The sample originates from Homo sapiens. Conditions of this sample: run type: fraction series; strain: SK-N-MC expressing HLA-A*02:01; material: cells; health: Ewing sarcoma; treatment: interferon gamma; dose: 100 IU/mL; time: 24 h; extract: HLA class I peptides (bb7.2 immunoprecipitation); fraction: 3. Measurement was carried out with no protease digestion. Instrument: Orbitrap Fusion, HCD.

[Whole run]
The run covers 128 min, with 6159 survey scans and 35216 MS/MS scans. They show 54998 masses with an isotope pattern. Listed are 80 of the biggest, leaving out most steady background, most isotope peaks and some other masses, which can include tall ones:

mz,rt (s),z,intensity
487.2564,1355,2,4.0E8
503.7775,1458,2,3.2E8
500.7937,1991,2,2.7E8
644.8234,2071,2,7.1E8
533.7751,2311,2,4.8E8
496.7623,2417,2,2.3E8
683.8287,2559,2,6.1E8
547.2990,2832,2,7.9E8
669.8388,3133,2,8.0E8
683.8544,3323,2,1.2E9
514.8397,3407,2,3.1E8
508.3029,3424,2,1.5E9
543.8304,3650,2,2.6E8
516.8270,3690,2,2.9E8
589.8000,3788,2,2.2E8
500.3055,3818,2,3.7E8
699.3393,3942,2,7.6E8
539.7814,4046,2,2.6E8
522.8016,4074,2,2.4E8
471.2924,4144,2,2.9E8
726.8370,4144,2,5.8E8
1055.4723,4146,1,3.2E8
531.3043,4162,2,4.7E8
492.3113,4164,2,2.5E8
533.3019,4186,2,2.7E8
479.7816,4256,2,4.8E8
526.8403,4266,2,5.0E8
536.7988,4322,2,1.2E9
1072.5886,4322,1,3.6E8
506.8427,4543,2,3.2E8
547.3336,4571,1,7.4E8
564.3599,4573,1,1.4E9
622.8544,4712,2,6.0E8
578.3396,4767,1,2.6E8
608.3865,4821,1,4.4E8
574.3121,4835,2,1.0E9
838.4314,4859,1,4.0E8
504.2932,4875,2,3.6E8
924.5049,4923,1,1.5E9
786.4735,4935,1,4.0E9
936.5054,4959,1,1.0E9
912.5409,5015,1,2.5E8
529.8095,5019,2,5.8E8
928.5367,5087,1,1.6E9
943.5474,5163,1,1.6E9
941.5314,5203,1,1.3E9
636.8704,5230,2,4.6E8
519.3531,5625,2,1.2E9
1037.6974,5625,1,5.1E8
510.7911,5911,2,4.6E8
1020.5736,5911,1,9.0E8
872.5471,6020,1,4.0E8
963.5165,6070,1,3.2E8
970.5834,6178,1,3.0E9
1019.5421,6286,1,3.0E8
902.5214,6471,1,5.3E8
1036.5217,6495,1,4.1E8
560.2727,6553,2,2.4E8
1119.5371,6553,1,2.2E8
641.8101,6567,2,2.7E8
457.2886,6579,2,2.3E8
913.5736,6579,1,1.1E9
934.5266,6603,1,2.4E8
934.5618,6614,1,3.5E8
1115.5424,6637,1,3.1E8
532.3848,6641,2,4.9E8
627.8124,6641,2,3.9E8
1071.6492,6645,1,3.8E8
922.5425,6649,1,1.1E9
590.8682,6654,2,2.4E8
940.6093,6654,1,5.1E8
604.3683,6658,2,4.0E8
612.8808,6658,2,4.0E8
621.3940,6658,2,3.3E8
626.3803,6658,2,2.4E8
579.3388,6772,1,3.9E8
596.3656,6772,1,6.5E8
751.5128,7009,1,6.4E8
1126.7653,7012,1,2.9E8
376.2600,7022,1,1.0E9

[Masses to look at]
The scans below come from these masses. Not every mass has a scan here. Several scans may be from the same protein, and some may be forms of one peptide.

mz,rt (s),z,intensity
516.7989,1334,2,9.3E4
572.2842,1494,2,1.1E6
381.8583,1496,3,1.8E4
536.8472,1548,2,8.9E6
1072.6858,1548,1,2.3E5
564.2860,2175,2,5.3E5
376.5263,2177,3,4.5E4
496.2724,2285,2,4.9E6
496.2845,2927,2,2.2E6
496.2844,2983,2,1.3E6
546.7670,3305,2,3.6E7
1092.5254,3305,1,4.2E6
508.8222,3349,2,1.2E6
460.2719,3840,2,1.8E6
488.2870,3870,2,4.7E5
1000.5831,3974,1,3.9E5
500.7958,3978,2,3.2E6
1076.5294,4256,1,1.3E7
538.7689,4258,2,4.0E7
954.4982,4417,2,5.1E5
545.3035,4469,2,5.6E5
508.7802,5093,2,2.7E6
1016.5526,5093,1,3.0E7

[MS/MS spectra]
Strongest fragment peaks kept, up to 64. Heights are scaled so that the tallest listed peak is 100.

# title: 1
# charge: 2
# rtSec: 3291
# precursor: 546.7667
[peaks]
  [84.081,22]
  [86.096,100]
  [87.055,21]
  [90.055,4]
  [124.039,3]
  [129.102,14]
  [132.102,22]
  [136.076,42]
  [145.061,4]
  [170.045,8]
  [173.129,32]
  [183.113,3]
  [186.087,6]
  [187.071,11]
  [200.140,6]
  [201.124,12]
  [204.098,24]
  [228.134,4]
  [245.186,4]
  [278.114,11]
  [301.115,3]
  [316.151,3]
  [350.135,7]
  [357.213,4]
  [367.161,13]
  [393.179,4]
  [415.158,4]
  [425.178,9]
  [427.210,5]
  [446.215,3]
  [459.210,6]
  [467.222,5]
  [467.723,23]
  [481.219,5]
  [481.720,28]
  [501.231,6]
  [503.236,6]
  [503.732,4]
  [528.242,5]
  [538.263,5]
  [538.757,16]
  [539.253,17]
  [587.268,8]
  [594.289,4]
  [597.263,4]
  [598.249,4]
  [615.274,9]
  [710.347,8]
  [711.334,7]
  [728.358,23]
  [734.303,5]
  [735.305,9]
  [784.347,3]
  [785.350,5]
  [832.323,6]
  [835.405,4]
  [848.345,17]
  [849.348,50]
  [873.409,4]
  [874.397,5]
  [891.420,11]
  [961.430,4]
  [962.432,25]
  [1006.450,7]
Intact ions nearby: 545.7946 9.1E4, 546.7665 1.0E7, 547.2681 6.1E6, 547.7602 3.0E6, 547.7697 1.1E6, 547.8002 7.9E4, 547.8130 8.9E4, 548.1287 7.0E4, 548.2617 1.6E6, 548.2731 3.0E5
Sequence: KLDDDM[Oxidation]NLL, confident, 99%
Protein: Caspase-8 (CASP8, Q14790)
Peaks accounted for: 132.102 -> y1 | 245.186 -> y2 | 357.213 -> b3 | 587.268 -> b5 | 734.303 -> b6 | 848.345 -> b7 | 961.430 -> b8 | 481.219 -> b8++ | 784.347 -> b7-CH4SO | 84.081 -> immonium K-NH3 | 86.096 -> immonium L/I | 87.055 -> immonium N
Likely interfering peptide: SLDGQNIYNA [z=2] - 90.055 -> y1 | 201.124 -> b2 | 204.098 -> y2 | 316.151 -> b3 | 367.161 -> y3 | 501.231 -> b5 | 594.289 -> y5 | 615.274 -> b6 | 728.358 -> b7 | 891.420 -> b8

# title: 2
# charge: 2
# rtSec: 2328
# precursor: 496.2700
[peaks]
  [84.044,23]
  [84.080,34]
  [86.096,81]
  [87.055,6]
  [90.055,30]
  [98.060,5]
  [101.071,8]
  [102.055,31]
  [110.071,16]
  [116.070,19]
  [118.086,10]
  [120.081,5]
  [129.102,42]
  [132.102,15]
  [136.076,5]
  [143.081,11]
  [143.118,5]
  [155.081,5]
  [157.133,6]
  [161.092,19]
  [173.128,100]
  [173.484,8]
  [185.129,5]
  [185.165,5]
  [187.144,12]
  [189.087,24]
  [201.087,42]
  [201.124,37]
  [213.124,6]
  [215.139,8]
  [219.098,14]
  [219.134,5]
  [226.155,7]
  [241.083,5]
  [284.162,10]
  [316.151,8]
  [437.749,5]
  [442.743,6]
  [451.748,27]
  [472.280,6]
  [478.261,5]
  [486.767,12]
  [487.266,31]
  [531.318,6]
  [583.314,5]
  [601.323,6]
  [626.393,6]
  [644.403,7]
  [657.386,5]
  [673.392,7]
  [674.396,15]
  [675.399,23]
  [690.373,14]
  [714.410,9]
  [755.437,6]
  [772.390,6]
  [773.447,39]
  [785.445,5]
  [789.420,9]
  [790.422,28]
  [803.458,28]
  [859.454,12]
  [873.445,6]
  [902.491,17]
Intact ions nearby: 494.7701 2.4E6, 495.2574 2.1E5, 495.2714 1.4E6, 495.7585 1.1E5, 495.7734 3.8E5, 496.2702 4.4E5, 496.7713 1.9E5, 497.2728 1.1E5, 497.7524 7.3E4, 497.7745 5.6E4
Sequence: STIKTLEEA, confident, 99%
Protein: Coatomer subunit gamma-1 (COPG1, Q9Y678)
Peaks accounted for: 90.055 -> y1 | 219.098 -> y2 | 690.373 -> y6 | 803.458 -> y7 | 189.087 -> b2 | 531.318 -> b5 | 644.403 -> b6 | 773.447 -> b7 | 902.491 -> b8 | 451.748 -> b8++ | 201.087 -> y2-H2O | 785.445 -> y7-H2O | 284.162 -> b3-H2O | 626.393 -> b6-H2O | 755.437 -> b7-H2O | 442.743 -> b8-H2O++ | 161.092 -> a2 | 487.266 -> parent-H2O++ | 187.144 -> int TI-CO | 215.139 -> int TI | 472.280 -> int KTLE | 84.044 -> immonium E-H2O | 84.080 -> immonium K-NH3 | 86.096 -> immonium L/I | 102.055 -> immonium E

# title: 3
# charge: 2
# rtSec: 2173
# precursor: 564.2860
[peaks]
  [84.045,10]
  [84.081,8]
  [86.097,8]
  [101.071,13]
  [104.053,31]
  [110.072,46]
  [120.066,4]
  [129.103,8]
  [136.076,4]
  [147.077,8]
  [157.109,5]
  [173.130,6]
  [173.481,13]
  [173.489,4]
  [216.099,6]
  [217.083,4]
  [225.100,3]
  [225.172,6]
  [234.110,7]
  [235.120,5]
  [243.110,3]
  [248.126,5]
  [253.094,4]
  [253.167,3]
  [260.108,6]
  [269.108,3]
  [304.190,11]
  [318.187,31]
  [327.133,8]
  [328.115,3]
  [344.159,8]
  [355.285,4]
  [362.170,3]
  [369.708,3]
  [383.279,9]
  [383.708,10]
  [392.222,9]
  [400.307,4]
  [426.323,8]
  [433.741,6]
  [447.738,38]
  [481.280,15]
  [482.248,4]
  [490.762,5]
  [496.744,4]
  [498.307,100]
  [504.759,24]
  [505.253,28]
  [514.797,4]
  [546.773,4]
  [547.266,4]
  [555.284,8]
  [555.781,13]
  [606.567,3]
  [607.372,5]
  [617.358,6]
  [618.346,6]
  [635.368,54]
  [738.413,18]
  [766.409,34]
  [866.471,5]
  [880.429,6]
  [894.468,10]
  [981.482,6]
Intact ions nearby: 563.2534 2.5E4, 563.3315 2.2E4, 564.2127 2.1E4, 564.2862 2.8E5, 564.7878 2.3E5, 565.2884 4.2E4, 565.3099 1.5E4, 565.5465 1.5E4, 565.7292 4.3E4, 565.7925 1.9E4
Sequence: RLLDHMQNT, confident, 99%
Protein: ATP-dependent RNA helicase DDX18 (DDX18, Q9NVP1)
Peaks accounted for: 120.066 -> y1 | 234.110 -> y2 | 362.170 -> y3 | 383.279 -> b3 | 498.307 -> b4 | 635.368 -> b5 | 318.187 -> b5++ | 766.409 -> b6 | 383.708 -> b6++ | 894.468 -> b7 | 447.738 -> b7++ | 504.759 -> b8++ | 216.099 -> y2-H2O | 217.083 -> y2-NH3 | 344.159 -> y3-H2O | 253.167 -> b2-NH3 | 481.280 -> b4-NH3 | 617.358 -> b5-H2O | 618.346 -> b5-NH3 | 355.285 -> a3 | 607.372 -> a5 | 738.413 -> a6 | 866.471 -> a7 | 555.284 -> parent-H2O++ | 555.781 -> parent-NH3++ | 225.100 -> int DH-CO | 243.110 -> int QN | 253.094 -> int DH | 260.108 -> int MQ | 269.108 -> int HM | 84.045 -> immonium Q-NH3 | 86.097 -> immonium L/I | 101.071 -> immonium Q | 104.053 -> immonium M | 110.072 -> immonium H

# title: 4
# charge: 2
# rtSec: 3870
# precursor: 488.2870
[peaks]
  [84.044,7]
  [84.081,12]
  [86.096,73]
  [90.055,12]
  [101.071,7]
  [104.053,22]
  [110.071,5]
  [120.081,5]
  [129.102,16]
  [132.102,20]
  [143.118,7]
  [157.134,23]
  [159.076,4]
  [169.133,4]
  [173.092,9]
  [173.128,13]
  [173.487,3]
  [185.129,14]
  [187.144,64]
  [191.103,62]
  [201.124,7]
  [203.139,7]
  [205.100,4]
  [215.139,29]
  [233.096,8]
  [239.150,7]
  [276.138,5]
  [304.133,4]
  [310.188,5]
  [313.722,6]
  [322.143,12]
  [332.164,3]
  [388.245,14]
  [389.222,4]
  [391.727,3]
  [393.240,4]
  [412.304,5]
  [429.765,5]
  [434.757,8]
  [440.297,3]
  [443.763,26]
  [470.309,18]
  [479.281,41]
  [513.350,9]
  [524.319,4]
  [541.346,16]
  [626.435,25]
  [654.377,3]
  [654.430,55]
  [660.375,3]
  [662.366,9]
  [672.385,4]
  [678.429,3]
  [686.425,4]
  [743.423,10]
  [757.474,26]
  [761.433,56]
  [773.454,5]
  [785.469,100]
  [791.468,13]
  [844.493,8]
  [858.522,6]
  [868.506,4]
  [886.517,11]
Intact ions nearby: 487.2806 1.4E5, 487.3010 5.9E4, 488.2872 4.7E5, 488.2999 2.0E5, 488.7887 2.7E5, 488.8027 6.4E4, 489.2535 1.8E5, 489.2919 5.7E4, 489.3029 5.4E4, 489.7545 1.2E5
Sequence: TLVRALMTA, confident, 99%
Protein: Eukaryotic translation initiation factor 4 gamma 1 (EIF4G1, Q04637)
Peaks accounted for: 90.055 -> y1 | 191.103 -> y2 | 322.143 -> y3 | 662.366 -> y6 | 761.433 -> y7 | 215.139 -> b2 | 470.309 -> b4 | 541.346 -> b5 | 654.430 -> b6 | 785.469 -> b7 | 393.240 -> b7++ | 886.517 -> b8 | 443.763 -> b8++ | 173.092 -> y2-H2O | 304.133 -> y3-H2O | 743.423 -> y7-H2O | 524.319 -> b5-NH3 | 868.506 -> b8-H2O | 434.757 -> b8-H2O++ | 187.144 -> a2 | 513.350 -> a5 | 626.435 -> a6 | 757.474 -> a7 | 858.522 -> a8 | 479.281 -> parent-H2O++ | 157.134 -> int AL-CO | 185.129 -> int AL | 205.100 -> int MT-CO | 233.096 -> int MT | 440.297 -> int LVRA | 86.096 -> immonium L/I | 104.053 -> immonium M

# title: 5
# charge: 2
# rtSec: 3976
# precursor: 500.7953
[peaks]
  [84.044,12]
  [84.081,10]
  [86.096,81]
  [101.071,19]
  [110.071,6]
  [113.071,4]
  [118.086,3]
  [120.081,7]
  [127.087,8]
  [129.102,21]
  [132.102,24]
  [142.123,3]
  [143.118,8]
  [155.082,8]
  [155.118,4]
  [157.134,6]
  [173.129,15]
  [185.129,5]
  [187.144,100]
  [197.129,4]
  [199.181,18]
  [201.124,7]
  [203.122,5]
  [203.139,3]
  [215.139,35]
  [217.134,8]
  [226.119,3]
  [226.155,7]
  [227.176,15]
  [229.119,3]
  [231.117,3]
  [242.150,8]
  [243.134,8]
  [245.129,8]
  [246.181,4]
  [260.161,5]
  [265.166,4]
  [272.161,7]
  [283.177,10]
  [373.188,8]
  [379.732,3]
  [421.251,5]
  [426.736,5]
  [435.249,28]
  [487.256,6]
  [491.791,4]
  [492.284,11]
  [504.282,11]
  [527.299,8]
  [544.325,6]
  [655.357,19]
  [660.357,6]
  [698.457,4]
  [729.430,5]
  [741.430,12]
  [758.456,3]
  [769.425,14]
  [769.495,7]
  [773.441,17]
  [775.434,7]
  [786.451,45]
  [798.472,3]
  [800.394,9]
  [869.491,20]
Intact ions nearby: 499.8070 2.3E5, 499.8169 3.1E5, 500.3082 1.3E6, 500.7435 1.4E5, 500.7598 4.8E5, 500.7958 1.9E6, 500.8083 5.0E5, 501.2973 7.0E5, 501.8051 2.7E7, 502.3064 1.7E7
Sequence: TLGPKPFQL, confident, 99%
Protein: Histone-lysine N-methyltransferase 2C (KMT2C, Q8NEZ4)
Peaks accounted for: 132.102 -> y1 | 260.161 -> y2 | 504.282 -> y4 | 729.430 -> y6 | 786.451 -> y7 | 215.139 -> b2 | 272.161 -> b3 | 741.430 -> b7 | 869.491 -> b8 | 435.249 -> b8++ | 242.150 -> y2-H2O | 243.134 -> y2-NH3 | 487.256 -> y4-NH3 | 769.425 -> y7-NH3 | 197.129 -> b2-H2O | 426.736 -> b8-NH3++ | 187.144 -> a2 | 491.791 -> parent-H2O++ | 492.284 -> parent-NH3++ | 127.087 -> int GP-CO | 155.082 -> int GP | 217.134 -> int PF-CO | 226.155 -> int PK | 245.129 -> int PF | 283.177 -> int GPK | 373.188 -> int PFQ | 84.044 -> immonium Q-NH3 | 84.081 -> immonium K-NH3 | 86.096 -> immonium L/I | 101.071 -> immonium Q | 120.081 -> immonium F

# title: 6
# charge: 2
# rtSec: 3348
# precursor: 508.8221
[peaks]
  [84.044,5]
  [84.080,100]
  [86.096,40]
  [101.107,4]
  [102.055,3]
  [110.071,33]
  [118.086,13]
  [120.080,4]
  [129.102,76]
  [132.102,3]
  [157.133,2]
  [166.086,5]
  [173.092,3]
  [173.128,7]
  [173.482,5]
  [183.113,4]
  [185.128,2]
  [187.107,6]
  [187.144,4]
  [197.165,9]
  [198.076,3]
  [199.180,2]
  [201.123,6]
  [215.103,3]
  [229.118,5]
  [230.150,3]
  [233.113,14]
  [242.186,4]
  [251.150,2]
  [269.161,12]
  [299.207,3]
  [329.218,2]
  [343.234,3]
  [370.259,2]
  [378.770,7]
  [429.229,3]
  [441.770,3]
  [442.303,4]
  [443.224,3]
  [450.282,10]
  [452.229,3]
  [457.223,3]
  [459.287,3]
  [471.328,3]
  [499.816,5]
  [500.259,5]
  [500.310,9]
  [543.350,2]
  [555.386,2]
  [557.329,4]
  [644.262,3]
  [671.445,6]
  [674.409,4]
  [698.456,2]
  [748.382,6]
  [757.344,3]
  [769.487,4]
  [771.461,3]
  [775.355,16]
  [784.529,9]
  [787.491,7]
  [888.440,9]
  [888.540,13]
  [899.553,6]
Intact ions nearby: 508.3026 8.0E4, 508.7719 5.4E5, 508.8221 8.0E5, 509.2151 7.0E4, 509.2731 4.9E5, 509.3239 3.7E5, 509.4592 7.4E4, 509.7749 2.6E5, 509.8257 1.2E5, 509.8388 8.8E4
Sequence: KTIKSLLDV, confident, 99%
Protein: Cullin-2 (CUL2, Q13617)
Peaks accounted for: 118.086 -> y1 | 233.113 -> y2 | 674.409 -> y6 | 787.491 -> y7 | 888.540 -> y8 | 230.150 -> b2 | 343.234 -> b3 | 471.328 -> b4 | 671.445 -> b6 | 784.529 -> b7 | 899.553 -> b8 | 450.282 -> b8++ | 215.103 -> y2-H2O | 769.487 -> y7-H2O | 441.770 -> b8-NH3++ | 101.107 -> a1 | 499.816 -> parent-H2O++ | 500.310 -> parent-NH3++ | 329.218 -> int IKS | 442.303 -> int IKSL | 84.080 -> immonium K-NH3 | 86.096 -> immonium L/I
Likely interfering peptide: KIGNFGMHL [z=2] - 132.102 -> y1 | 242.186 -> b2 | 269.161 -> y2 | 299.207 -> b3 | 457.223 -> y4 | 748.382 -> b7 | 775.355 -> y7 | 888.440 -> y8

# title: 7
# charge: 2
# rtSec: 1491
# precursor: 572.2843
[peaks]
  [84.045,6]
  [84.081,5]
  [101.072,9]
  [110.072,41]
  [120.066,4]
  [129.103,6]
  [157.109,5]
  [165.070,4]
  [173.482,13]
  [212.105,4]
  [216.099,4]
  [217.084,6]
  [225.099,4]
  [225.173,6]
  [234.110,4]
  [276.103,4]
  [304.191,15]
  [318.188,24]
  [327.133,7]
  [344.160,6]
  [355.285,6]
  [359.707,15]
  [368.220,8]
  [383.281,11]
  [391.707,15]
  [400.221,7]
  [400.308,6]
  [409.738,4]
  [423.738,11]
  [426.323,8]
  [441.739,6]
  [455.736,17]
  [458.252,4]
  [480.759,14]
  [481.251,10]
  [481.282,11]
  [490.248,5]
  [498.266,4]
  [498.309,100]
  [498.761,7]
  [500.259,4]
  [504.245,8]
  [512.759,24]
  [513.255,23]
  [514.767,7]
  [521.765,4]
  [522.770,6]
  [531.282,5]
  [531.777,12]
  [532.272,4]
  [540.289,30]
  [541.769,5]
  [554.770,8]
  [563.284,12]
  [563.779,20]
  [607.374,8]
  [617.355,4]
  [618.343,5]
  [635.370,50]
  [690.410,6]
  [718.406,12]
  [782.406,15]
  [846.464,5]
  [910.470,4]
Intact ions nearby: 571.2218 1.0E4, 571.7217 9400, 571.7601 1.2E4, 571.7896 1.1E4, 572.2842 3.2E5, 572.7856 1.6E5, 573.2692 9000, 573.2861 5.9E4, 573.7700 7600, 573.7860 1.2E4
Against scan 3, the neutral mass is about 16.00 Da heavier. Shared peaks include that scan's b3, b4, b5, b5++, y1 and y2. Shifted by that mass, divided by the ion's charge: scan 3's b6 to 782.406, b6++ to 391.707, b7 to 910.470, b7++ to 455.736, b8++ to 512.759.
Sequence: RLLDHM[Oxidation]QNT, confident, 99%
Protein: ATP-dependent RNA helicase DDX18 (DDX18, Q9NVP1)
Peaks accounted for: 120.066 -> y1 | 234.110 -> y2 | 383.281 -> b3 | 498.309 -> b4 | 635.370 -> b5 | 318.188 -> b5++ | 782.406 -> b6 | 391.707 -> b6++ | 910.470 -> b7 | 455.736 -> b7++ | 512.759 -> b8++ | 216.099 -> y2-H2O | 217.084 -> y2-NH3 | 344.160 -> y3-H2O | 481.282 -> b4-NH3 | 617.355 -> b5-H2O | 618.343 -> b5-NH3 | 718.406 -> b6-CH4SO | 846.464 -> b7-CH4SO | 504.245 -> b8-NH3++ | 355.285 -> a3 | 607.374 -> a5 | 540.289 -> parent-CH4SO++ | 563.284 -> parent-H2O++ | 563.779 -> parent-NH3++ | 276.103 -> int M[Oxidation]Q | 84.045 -> immonium Q-NH3 | 101.072 -> immonium Q | 110.072 -> immonium H

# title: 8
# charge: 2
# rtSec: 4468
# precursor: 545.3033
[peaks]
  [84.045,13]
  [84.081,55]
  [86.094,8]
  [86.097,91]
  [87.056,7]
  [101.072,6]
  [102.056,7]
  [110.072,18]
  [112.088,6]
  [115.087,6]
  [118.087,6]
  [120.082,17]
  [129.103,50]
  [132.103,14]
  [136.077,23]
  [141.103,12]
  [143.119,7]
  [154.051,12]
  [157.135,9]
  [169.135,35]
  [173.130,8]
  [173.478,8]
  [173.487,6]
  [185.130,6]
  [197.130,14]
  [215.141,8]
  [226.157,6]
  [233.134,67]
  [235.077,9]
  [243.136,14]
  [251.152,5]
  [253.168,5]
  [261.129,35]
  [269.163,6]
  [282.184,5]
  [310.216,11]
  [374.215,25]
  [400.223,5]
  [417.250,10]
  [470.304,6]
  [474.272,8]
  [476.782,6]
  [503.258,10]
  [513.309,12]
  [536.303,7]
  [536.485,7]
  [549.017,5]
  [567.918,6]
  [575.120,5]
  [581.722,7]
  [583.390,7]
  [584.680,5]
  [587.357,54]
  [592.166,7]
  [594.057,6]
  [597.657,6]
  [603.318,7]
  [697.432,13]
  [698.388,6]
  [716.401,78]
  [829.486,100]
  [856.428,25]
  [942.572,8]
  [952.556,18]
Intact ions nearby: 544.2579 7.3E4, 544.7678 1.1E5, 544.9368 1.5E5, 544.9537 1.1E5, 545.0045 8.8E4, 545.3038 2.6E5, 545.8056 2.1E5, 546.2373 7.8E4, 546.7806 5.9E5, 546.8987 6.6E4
Sequence: M[Oxidation]LLEGLREL, confident, 99%
Protein: Protein UXT (UXT, Q9UBK9)
Peaks accounted for: 132.103 -> y1 | 417.250 -> y3 | 587.357 -> y5 | 716.401 -> y6 | 829.486 -> y7 | 942.572 -> y8 | 261.129 -> b2 | 374.215 -> b3 | 503.258 -> b4 | 243.136 -> y2-H2O | 400.223 -> y3-NH3 | 513.309 -> y4-NH3 | 698.388 -> y6-H2O | 197.130 -> b2-CH4SO | 310.216 -> b3-CH4SO | 233.134 -> a2 | 536.303 -> parent-H2O++ | 84.045 -> immonium E-H2O | 86.097 -> immonium L/I | 102.056 -> immonium E | 112.088 -> immonium R-NH3

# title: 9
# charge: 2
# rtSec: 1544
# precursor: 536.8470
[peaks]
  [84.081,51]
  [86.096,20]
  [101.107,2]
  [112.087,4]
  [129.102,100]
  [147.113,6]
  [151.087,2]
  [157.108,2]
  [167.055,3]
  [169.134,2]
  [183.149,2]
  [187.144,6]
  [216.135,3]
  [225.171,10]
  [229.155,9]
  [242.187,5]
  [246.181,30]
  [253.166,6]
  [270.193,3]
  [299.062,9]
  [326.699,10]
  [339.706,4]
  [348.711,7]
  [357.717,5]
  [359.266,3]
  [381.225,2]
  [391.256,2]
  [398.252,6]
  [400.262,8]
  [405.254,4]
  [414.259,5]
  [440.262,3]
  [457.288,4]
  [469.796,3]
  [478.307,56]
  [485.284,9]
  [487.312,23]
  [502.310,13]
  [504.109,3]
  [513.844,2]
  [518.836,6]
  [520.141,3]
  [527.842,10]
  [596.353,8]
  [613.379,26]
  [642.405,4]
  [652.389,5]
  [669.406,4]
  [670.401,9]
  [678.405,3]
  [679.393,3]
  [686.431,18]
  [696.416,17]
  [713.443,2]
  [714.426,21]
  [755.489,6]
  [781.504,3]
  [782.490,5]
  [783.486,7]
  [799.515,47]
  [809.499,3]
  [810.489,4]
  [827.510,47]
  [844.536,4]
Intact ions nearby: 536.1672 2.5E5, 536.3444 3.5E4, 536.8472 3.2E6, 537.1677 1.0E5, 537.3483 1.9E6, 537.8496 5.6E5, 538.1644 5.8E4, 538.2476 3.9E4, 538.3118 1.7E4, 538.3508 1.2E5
Sequence: RLQSKTIKV, confident, 99%
Protein: ELAV-like protein 1 (ELAVL1, Q15717)
Peaks accounted for: 246.181 -> y2 | 359.266 -> y3 | 270.193 -> b2 | 398.252 -> b3 | 485.284 -> b4 | 613.379 -> b5 | 714.426 -> b6 | 357.717 -> b6++ | 827.510 -> b7 | 414.259 -> b7++ | 478.307 -> b8++ | 229.155 -> y2-NH3 | 253.166 -> b2-NH3 | 381.225 -> b3-NH3 | 596.353 -> b5-NH3 | 696.416 -> b6-H2O | 348.711 -> b6-H2O++ | 809.499 -> b7-H2O | 810.489 -> b7-NH3 | 405.254 -> b7-H2O++ | 469.796 -> b8-NH3++ | 457.288 -> a4 | 686.431 -> a6 | 799.515 -> a7 | 527.842 -> parent-H2O++ | 216.135 -> int SK | 242.187 -> int IK | 84.081 -> immonium K-NH3 | 86.096 -> immonium L/I | 101.107 -> immonium K | 112.087 -> immonium R-NH3

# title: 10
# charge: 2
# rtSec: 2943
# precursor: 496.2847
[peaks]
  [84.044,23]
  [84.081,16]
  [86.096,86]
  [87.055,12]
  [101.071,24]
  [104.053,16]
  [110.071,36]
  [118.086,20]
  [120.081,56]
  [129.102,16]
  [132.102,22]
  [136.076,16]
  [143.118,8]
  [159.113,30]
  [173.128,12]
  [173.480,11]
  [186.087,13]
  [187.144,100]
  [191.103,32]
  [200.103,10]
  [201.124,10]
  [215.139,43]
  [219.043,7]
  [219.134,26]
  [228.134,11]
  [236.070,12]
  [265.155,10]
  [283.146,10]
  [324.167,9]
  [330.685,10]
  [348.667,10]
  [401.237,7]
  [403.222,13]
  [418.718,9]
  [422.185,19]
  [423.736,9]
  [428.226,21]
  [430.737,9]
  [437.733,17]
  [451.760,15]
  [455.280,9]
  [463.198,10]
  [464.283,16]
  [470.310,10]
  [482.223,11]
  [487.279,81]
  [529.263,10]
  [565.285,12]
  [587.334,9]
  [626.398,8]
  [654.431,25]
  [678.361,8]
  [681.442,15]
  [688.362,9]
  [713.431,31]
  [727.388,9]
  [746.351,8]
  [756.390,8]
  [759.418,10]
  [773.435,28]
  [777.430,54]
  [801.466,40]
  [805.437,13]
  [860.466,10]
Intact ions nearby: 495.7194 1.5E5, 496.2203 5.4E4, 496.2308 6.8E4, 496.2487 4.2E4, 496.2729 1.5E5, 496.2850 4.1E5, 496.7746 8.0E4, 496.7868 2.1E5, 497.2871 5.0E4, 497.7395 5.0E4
Against scan 4, this peptide measures about 16.00 Da heavier. Recurring here: scan 4's b2, b4, b6 and y2. Moved by the same mass, divided by the ion's charge: scan 4's b7 to 801.466, b7++ to 401.237, b8++ to 451.760, y6 to 678.361, y7 to 777.430.
Sequence: TLVRALM[Oxidation]TA, confident, 99%
Protein: Eukaryotic translation initiation factor 4 gamma 1 (EIF4G1, Q04637)
Peaks accounted for: 191.103 -> y2 | 678.361 -> y6 | 777.430 -> y7 | 215.139 -> b2 | 470.310 -> b4 | 654.431 -> b6 | 801.466 -> b7 | 401.237 -> b7++ | 451.760 -> b8++ | 713.431 -> y7-CH4SO | 759.418 -> y7-H2O | 187.144 -> a2 | 464.283 -> parent-CH4SO++ | 487.279 -> parent-H2O++ | 86.096 -> immonium L/I | 104.053 -> immonium M

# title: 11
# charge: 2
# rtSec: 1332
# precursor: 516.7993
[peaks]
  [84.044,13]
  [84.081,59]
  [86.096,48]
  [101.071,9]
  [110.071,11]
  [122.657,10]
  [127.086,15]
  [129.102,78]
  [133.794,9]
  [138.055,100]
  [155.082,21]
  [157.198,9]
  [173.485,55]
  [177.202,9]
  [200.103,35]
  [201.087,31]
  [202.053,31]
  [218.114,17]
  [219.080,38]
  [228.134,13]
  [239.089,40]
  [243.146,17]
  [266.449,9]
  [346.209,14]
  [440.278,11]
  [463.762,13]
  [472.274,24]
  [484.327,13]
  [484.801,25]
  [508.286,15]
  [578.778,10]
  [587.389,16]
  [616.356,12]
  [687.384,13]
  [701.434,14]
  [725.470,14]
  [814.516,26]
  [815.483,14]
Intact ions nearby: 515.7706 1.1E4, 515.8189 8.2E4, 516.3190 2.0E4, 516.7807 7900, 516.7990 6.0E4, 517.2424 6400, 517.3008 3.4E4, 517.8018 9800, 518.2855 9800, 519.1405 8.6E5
Sequence: AM[Oxidation]INKLKQA, confident, 99%
Protein: Cullin-2 (CUL2, Q13617)
Peaks accounted for: 218.114 -> y2 | 346.209 -> y3 | 587.389 -> y5 | 701.434 -> y6 | 814.516 -> y7 | 219.080 -> b2 | 687.384 -> b6 | 815.483 -> b7 | 472.274 -> b8++ | 200.103 -> y2-H2O | 201.087 -> y2-NH3 | 155.082 -> b2-CH4SO | 463.762 -> b8-NH3++ | 484.801 -> parent-CH4SO++ | 508.286 -> parent-NH3++ | 484.327 -> int NKLK | 84.044 -> immonium Q-NH3 | 84.081 -> immonium K-NH3 | 86.096 -> immonium L/I | 101.071 -> immonium Q

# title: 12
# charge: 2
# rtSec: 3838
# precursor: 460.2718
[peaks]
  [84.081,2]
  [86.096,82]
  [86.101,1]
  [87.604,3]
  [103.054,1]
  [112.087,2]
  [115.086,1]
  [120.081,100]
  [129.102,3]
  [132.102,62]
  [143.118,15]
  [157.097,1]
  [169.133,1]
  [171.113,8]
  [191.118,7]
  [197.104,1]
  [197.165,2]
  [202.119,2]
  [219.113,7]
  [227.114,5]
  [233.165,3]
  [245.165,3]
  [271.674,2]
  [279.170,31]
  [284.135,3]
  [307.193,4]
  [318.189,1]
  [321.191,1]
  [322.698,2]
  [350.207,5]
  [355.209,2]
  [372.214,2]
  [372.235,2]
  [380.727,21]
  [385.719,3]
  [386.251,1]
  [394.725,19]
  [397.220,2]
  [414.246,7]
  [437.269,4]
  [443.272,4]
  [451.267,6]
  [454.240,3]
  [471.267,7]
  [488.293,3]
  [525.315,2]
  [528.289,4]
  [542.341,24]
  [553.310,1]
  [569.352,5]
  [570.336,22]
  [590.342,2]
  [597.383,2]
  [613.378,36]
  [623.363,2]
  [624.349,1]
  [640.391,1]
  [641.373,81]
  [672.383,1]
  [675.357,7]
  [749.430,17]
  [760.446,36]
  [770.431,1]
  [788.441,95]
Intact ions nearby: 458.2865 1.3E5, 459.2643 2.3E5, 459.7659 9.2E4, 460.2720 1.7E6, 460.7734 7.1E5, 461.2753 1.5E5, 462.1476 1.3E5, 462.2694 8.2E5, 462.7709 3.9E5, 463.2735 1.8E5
Sequence: GLSRGVAFI, confident, 99%
Protein: ELAV-like protein 1 (ELAVL1, Q15717)
Peaks accounted for: 132.102 -> y1 | 279.170 -> y2 | 350.207 -> y3 | 749.430 -> y7 | 171.113 -> b2 | 414.246 -> b4 | 471.267 -> b5 | 570.336 -> b6 | 641.373 -> b7 | 321.191 -> b7++ | 788.441 -> b8 | 394.725 -> b8++ | 397.220 -> b4-NH3 | 454.240 -> b5-NH3 | 553.310 -> b6-NH3 | 623.363 -> b7-H2O | 624.349 -> b7-NH3 | 770.431 -> b8-H2O | 385.719 -> b8-H2O++ | 143.118 -> a2 | 386.251 -> a4 | 443.272 -> a5 | 542.341 -> a6 | 613.378 -> a7 | 760.446 -> a8 | 451.267 -> parent-H2O++ | 129.102 -> int GV-CO | 157.097 -> int GV | 191.118 -> int AF-CO | 219.113 -> int AF | 86.096 -> immonium L/I | 112.087 -> immonium R-NH3 | 120.081 -> immonium F

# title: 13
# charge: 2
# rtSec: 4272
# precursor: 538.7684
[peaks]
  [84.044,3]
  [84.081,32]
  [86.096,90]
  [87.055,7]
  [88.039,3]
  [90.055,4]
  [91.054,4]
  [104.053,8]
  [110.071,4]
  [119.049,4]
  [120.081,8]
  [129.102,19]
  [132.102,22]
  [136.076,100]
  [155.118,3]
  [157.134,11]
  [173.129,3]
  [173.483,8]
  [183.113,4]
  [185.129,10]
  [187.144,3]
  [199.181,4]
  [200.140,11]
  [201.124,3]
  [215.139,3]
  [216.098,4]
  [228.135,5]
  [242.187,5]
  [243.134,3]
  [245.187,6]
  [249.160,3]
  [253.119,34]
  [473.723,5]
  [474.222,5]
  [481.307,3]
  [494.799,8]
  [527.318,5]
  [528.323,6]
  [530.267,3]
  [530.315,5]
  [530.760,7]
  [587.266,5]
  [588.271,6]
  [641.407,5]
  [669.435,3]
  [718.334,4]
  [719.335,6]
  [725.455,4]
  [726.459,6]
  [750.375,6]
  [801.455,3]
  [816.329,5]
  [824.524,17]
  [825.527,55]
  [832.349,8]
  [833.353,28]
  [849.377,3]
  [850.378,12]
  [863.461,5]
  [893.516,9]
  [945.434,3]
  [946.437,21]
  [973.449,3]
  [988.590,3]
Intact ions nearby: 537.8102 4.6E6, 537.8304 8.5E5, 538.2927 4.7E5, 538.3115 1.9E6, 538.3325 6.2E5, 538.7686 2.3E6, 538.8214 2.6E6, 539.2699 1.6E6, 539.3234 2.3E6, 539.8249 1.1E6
Relative to scan 1, this peptide measures about 16.00 Da lighter. Shared peaks include scan 1's b5, y1 and y2. Shifted by that mass: scan 1's b7 to 832.349, b8 to 945.434.
Sequence: KLDDDMNLL, confident, 98%
Protein: Caspase-8 (CASP8, Q14790)
Peaks accounted for: 132.102 -> y1 | 245.187 -> y2 | 242.187 -> b2 | 587.266 -> b5 | 832.349 -> b7 | 945.434 -> b8 | 588.271 -> y5-NH3 | 84.081 -> immonium K-NH3 | 86.096 -> immonium L/I | 87.055 -> immonium N | 88.039 -> immonium D | 104.053 -> immonium M

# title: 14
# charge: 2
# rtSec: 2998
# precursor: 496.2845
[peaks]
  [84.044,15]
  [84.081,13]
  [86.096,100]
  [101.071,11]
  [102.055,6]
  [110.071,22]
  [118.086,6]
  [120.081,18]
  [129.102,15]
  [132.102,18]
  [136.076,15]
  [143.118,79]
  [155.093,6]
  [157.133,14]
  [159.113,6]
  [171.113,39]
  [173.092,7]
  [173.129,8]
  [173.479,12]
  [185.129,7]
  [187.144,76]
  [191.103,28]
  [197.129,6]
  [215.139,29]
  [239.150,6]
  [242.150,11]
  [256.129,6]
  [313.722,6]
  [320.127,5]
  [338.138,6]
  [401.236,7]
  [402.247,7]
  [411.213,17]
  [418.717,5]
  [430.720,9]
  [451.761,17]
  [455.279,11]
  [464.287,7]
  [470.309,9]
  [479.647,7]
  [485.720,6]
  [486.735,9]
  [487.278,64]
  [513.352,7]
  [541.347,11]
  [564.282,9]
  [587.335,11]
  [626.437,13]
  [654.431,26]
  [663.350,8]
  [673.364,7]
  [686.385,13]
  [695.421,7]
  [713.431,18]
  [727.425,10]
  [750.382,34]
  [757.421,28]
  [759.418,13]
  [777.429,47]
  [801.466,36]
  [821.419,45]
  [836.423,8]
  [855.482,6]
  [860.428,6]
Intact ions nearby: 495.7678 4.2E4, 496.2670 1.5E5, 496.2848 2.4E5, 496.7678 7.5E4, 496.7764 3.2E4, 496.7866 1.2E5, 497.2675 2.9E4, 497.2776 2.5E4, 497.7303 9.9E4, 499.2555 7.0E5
The same precursor as scan 10. The peaks in common include that scan's b2, b4, b6, b7, b7++, b8++, y2 and y7.
Sequence: TLVRALM[Oxidation]TA, confident, 99%
Protein: Eukaryotic translation initiation factor 4 gamma 1 (EIF4G1, Q04637)
Peaks accounted for: 191.103 -> y2 | 338.138 -> y3 | 777.429 -> y7 | 215.139 -> b2 | 470.309 -> b4 | 541.347 -> b5 | 654.431 -> b6 | 801.466 -> b7 | 401.236 -> b7++ | 451.761 -> b8++ | 173.092 -> y2-H2O | 320.127 -> y3-H2O | 713.431 -> y7-CH4SO | 759.418 -> y7-H2O | 197.129 -> b2-H2O | 187.144 -> a2 | 513.352 -> a5 | 626.437 -> a6 | 464.287 -> parent-CH4SO++ | 487.278 -> parent-H2O++ | 157.133 -> int AL-CO | 185.129 -> int AL | 86.096 -> immonium L/I
Likely interfering peptide: GLASVRM[Oxidation]EL [z=2] - 132.102 -> y1 | 171.113 -> b2 | 242.150 -> b3 | 564.282 -> y4 | 663.350 -> y5 | 750.382 -> y6 | 821.419 -> y7 | 860.428 -> b8

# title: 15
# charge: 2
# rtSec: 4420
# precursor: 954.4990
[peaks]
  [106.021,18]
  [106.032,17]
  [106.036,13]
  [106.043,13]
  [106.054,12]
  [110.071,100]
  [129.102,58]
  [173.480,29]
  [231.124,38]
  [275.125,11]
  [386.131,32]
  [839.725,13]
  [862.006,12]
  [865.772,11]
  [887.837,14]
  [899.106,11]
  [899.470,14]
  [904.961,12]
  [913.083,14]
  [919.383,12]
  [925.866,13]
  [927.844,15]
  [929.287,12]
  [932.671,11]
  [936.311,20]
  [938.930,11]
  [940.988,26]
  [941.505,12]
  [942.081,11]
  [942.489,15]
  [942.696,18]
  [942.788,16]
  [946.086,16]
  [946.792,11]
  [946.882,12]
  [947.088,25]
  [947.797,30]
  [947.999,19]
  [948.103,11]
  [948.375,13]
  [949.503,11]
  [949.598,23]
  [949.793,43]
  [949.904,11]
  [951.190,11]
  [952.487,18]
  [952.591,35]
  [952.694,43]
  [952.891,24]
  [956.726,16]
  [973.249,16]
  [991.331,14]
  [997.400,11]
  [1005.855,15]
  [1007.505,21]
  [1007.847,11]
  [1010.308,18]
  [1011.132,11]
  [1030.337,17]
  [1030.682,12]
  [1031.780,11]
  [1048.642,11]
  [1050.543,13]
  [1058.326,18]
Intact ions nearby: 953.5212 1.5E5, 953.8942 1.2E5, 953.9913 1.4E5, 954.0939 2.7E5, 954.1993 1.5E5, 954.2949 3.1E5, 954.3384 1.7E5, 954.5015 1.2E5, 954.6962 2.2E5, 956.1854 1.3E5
Sequence: unknown

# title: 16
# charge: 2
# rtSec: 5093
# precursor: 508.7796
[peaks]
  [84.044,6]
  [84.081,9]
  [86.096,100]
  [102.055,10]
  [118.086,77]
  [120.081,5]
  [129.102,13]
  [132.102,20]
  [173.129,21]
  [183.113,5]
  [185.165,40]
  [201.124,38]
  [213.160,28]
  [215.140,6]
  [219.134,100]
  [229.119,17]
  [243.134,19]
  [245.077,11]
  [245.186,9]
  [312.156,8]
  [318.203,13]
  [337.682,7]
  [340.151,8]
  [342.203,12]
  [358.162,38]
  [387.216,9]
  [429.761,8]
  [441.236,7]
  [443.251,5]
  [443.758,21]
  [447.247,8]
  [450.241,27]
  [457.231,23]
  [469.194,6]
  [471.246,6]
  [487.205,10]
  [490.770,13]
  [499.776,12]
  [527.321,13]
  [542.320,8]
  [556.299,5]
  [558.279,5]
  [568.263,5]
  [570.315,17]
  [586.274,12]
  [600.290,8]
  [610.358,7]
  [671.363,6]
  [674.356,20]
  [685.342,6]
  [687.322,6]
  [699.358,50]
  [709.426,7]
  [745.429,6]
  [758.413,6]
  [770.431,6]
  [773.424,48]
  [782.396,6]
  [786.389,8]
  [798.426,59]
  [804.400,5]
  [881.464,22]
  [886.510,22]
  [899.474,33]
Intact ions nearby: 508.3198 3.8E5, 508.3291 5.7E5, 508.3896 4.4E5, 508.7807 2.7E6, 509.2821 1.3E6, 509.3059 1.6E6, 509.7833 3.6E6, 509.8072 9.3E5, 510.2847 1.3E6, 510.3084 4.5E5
Sequence: VLEDLEVTV, confident, 99%
Protein: Coatomer subunit gamma-1 (COPG1, Q9Y678) (or a close relative)
Peaks accounted for: 118.086 -> y1 | 219.134 -> y2 | 318.203 -> y3 | 447.247 -> y4 | 804.400 -> y7 | 213.160 -> b2 | 342.203 -> b3 | 457.231 -> b4 | 570.315 -> b5 | 699.358 -> b6 | 798.426 -> b7 | 899.474 -> b8 | 201.124 -> y2-H2O | 542.320 -> y5-H2O | 786.389 -> y7-H2O | 881.464 -> b8-H2O | 185.165 -> a2 | 671.363 -> a6 | 770.431 -> a7 | 499.776 -> parent-H2O++ | 215.140 -> int LE-CO | 229.119 -> int DL | 243.134 -> int LE | 245.077 -> int ED | 340.151 -> int LED-H2O | 358.162 -> int LED | 443.251 -> int LEVT | 471.246 -> int LEDL | 487.205 -> int EDLE | 84.044 -> immonium E-H2O | 86.096 -> immonium L/I | 102.055 -> immonium E
Likely interfering peptide: KLGDLM[Oxidation]VLL [z=2] - 132.102 -> y1 | 245.186 -> y2 | 527.321 -> b5 | 674.356 -> b6 | 773.424 -> b7 | 886.510 -> b8

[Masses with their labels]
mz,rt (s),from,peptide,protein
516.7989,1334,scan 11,AM[Oxidation]INKLKQA,CUL2
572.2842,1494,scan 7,RLLDHM[Oxidation]QNT,DDX18
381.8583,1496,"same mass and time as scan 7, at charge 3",RLLDHM[Oxidation]QNT,DDX18
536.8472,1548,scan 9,RLQSKTIKV,ELAVL1
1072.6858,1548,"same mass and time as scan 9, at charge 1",RLQSKTIKV,ELAVL1
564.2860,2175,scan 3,RLLDHMQNT,DDX18
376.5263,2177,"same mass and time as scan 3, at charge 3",RLLDHMQNT,DDX18
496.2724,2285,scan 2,STIKTLEEA,COPG1
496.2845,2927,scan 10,TLVRALM[Oxidation]TA,EIF4G1
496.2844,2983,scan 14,TLVRALM[Oxidation]TA,EIF4G1
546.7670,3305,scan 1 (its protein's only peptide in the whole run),KLDDDM[Oxidation]NLL,CASP8 (rests on one peptide)
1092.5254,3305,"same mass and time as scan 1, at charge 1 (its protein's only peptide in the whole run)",KLDDDM[Oxidation]NLL,CASP8 (rests on one peptide)
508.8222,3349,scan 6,KTIKSLLDV,CUL2
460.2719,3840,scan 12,GLSRGVAFI,ELAVL1
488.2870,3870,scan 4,TLVRALMTA,EIF4G1
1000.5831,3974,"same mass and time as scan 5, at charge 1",TLGPKPFQL,KMT2C
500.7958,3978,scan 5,TLGPKPFQL,KMT2C
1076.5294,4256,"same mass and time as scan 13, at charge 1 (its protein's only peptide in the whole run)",KLDDDMNLL,CASP8 (rests on one peptide)
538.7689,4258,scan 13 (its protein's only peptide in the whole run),KLDDDMNLL,CASP8 (rests on one peptide)
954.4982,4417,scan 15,unlabelled,-
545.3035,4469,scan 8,M[Oxidation]LLEGLREL,UXT
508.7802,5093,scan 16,VLEDLEVTV,COPG1 (or a close relative)
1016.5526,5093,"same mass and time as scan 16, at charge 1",VLEDLEVTV,COPG1 (or a close relative)

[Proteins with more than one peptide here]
- Scans 2 and 16: 2 peptides of Coatomer subunit gamma-1 (COPG1, Q9Y678). These scans cover residues 752-760 and 792-800 of its 874 residues. 1 of the peptides could also come from a close relative.
- Scans 6 and 11: 2 peptides of Cullin-2 (CUL2, Q13617). These scans cover residues 456-464 and 612-620 of its 745 residues.
- Scans 9 and 12: 2 peptides of ELAV-like protein 1 (ELAVL1, Q15717). These scans cover residues 85-93 and 144-152 of its 326 residues.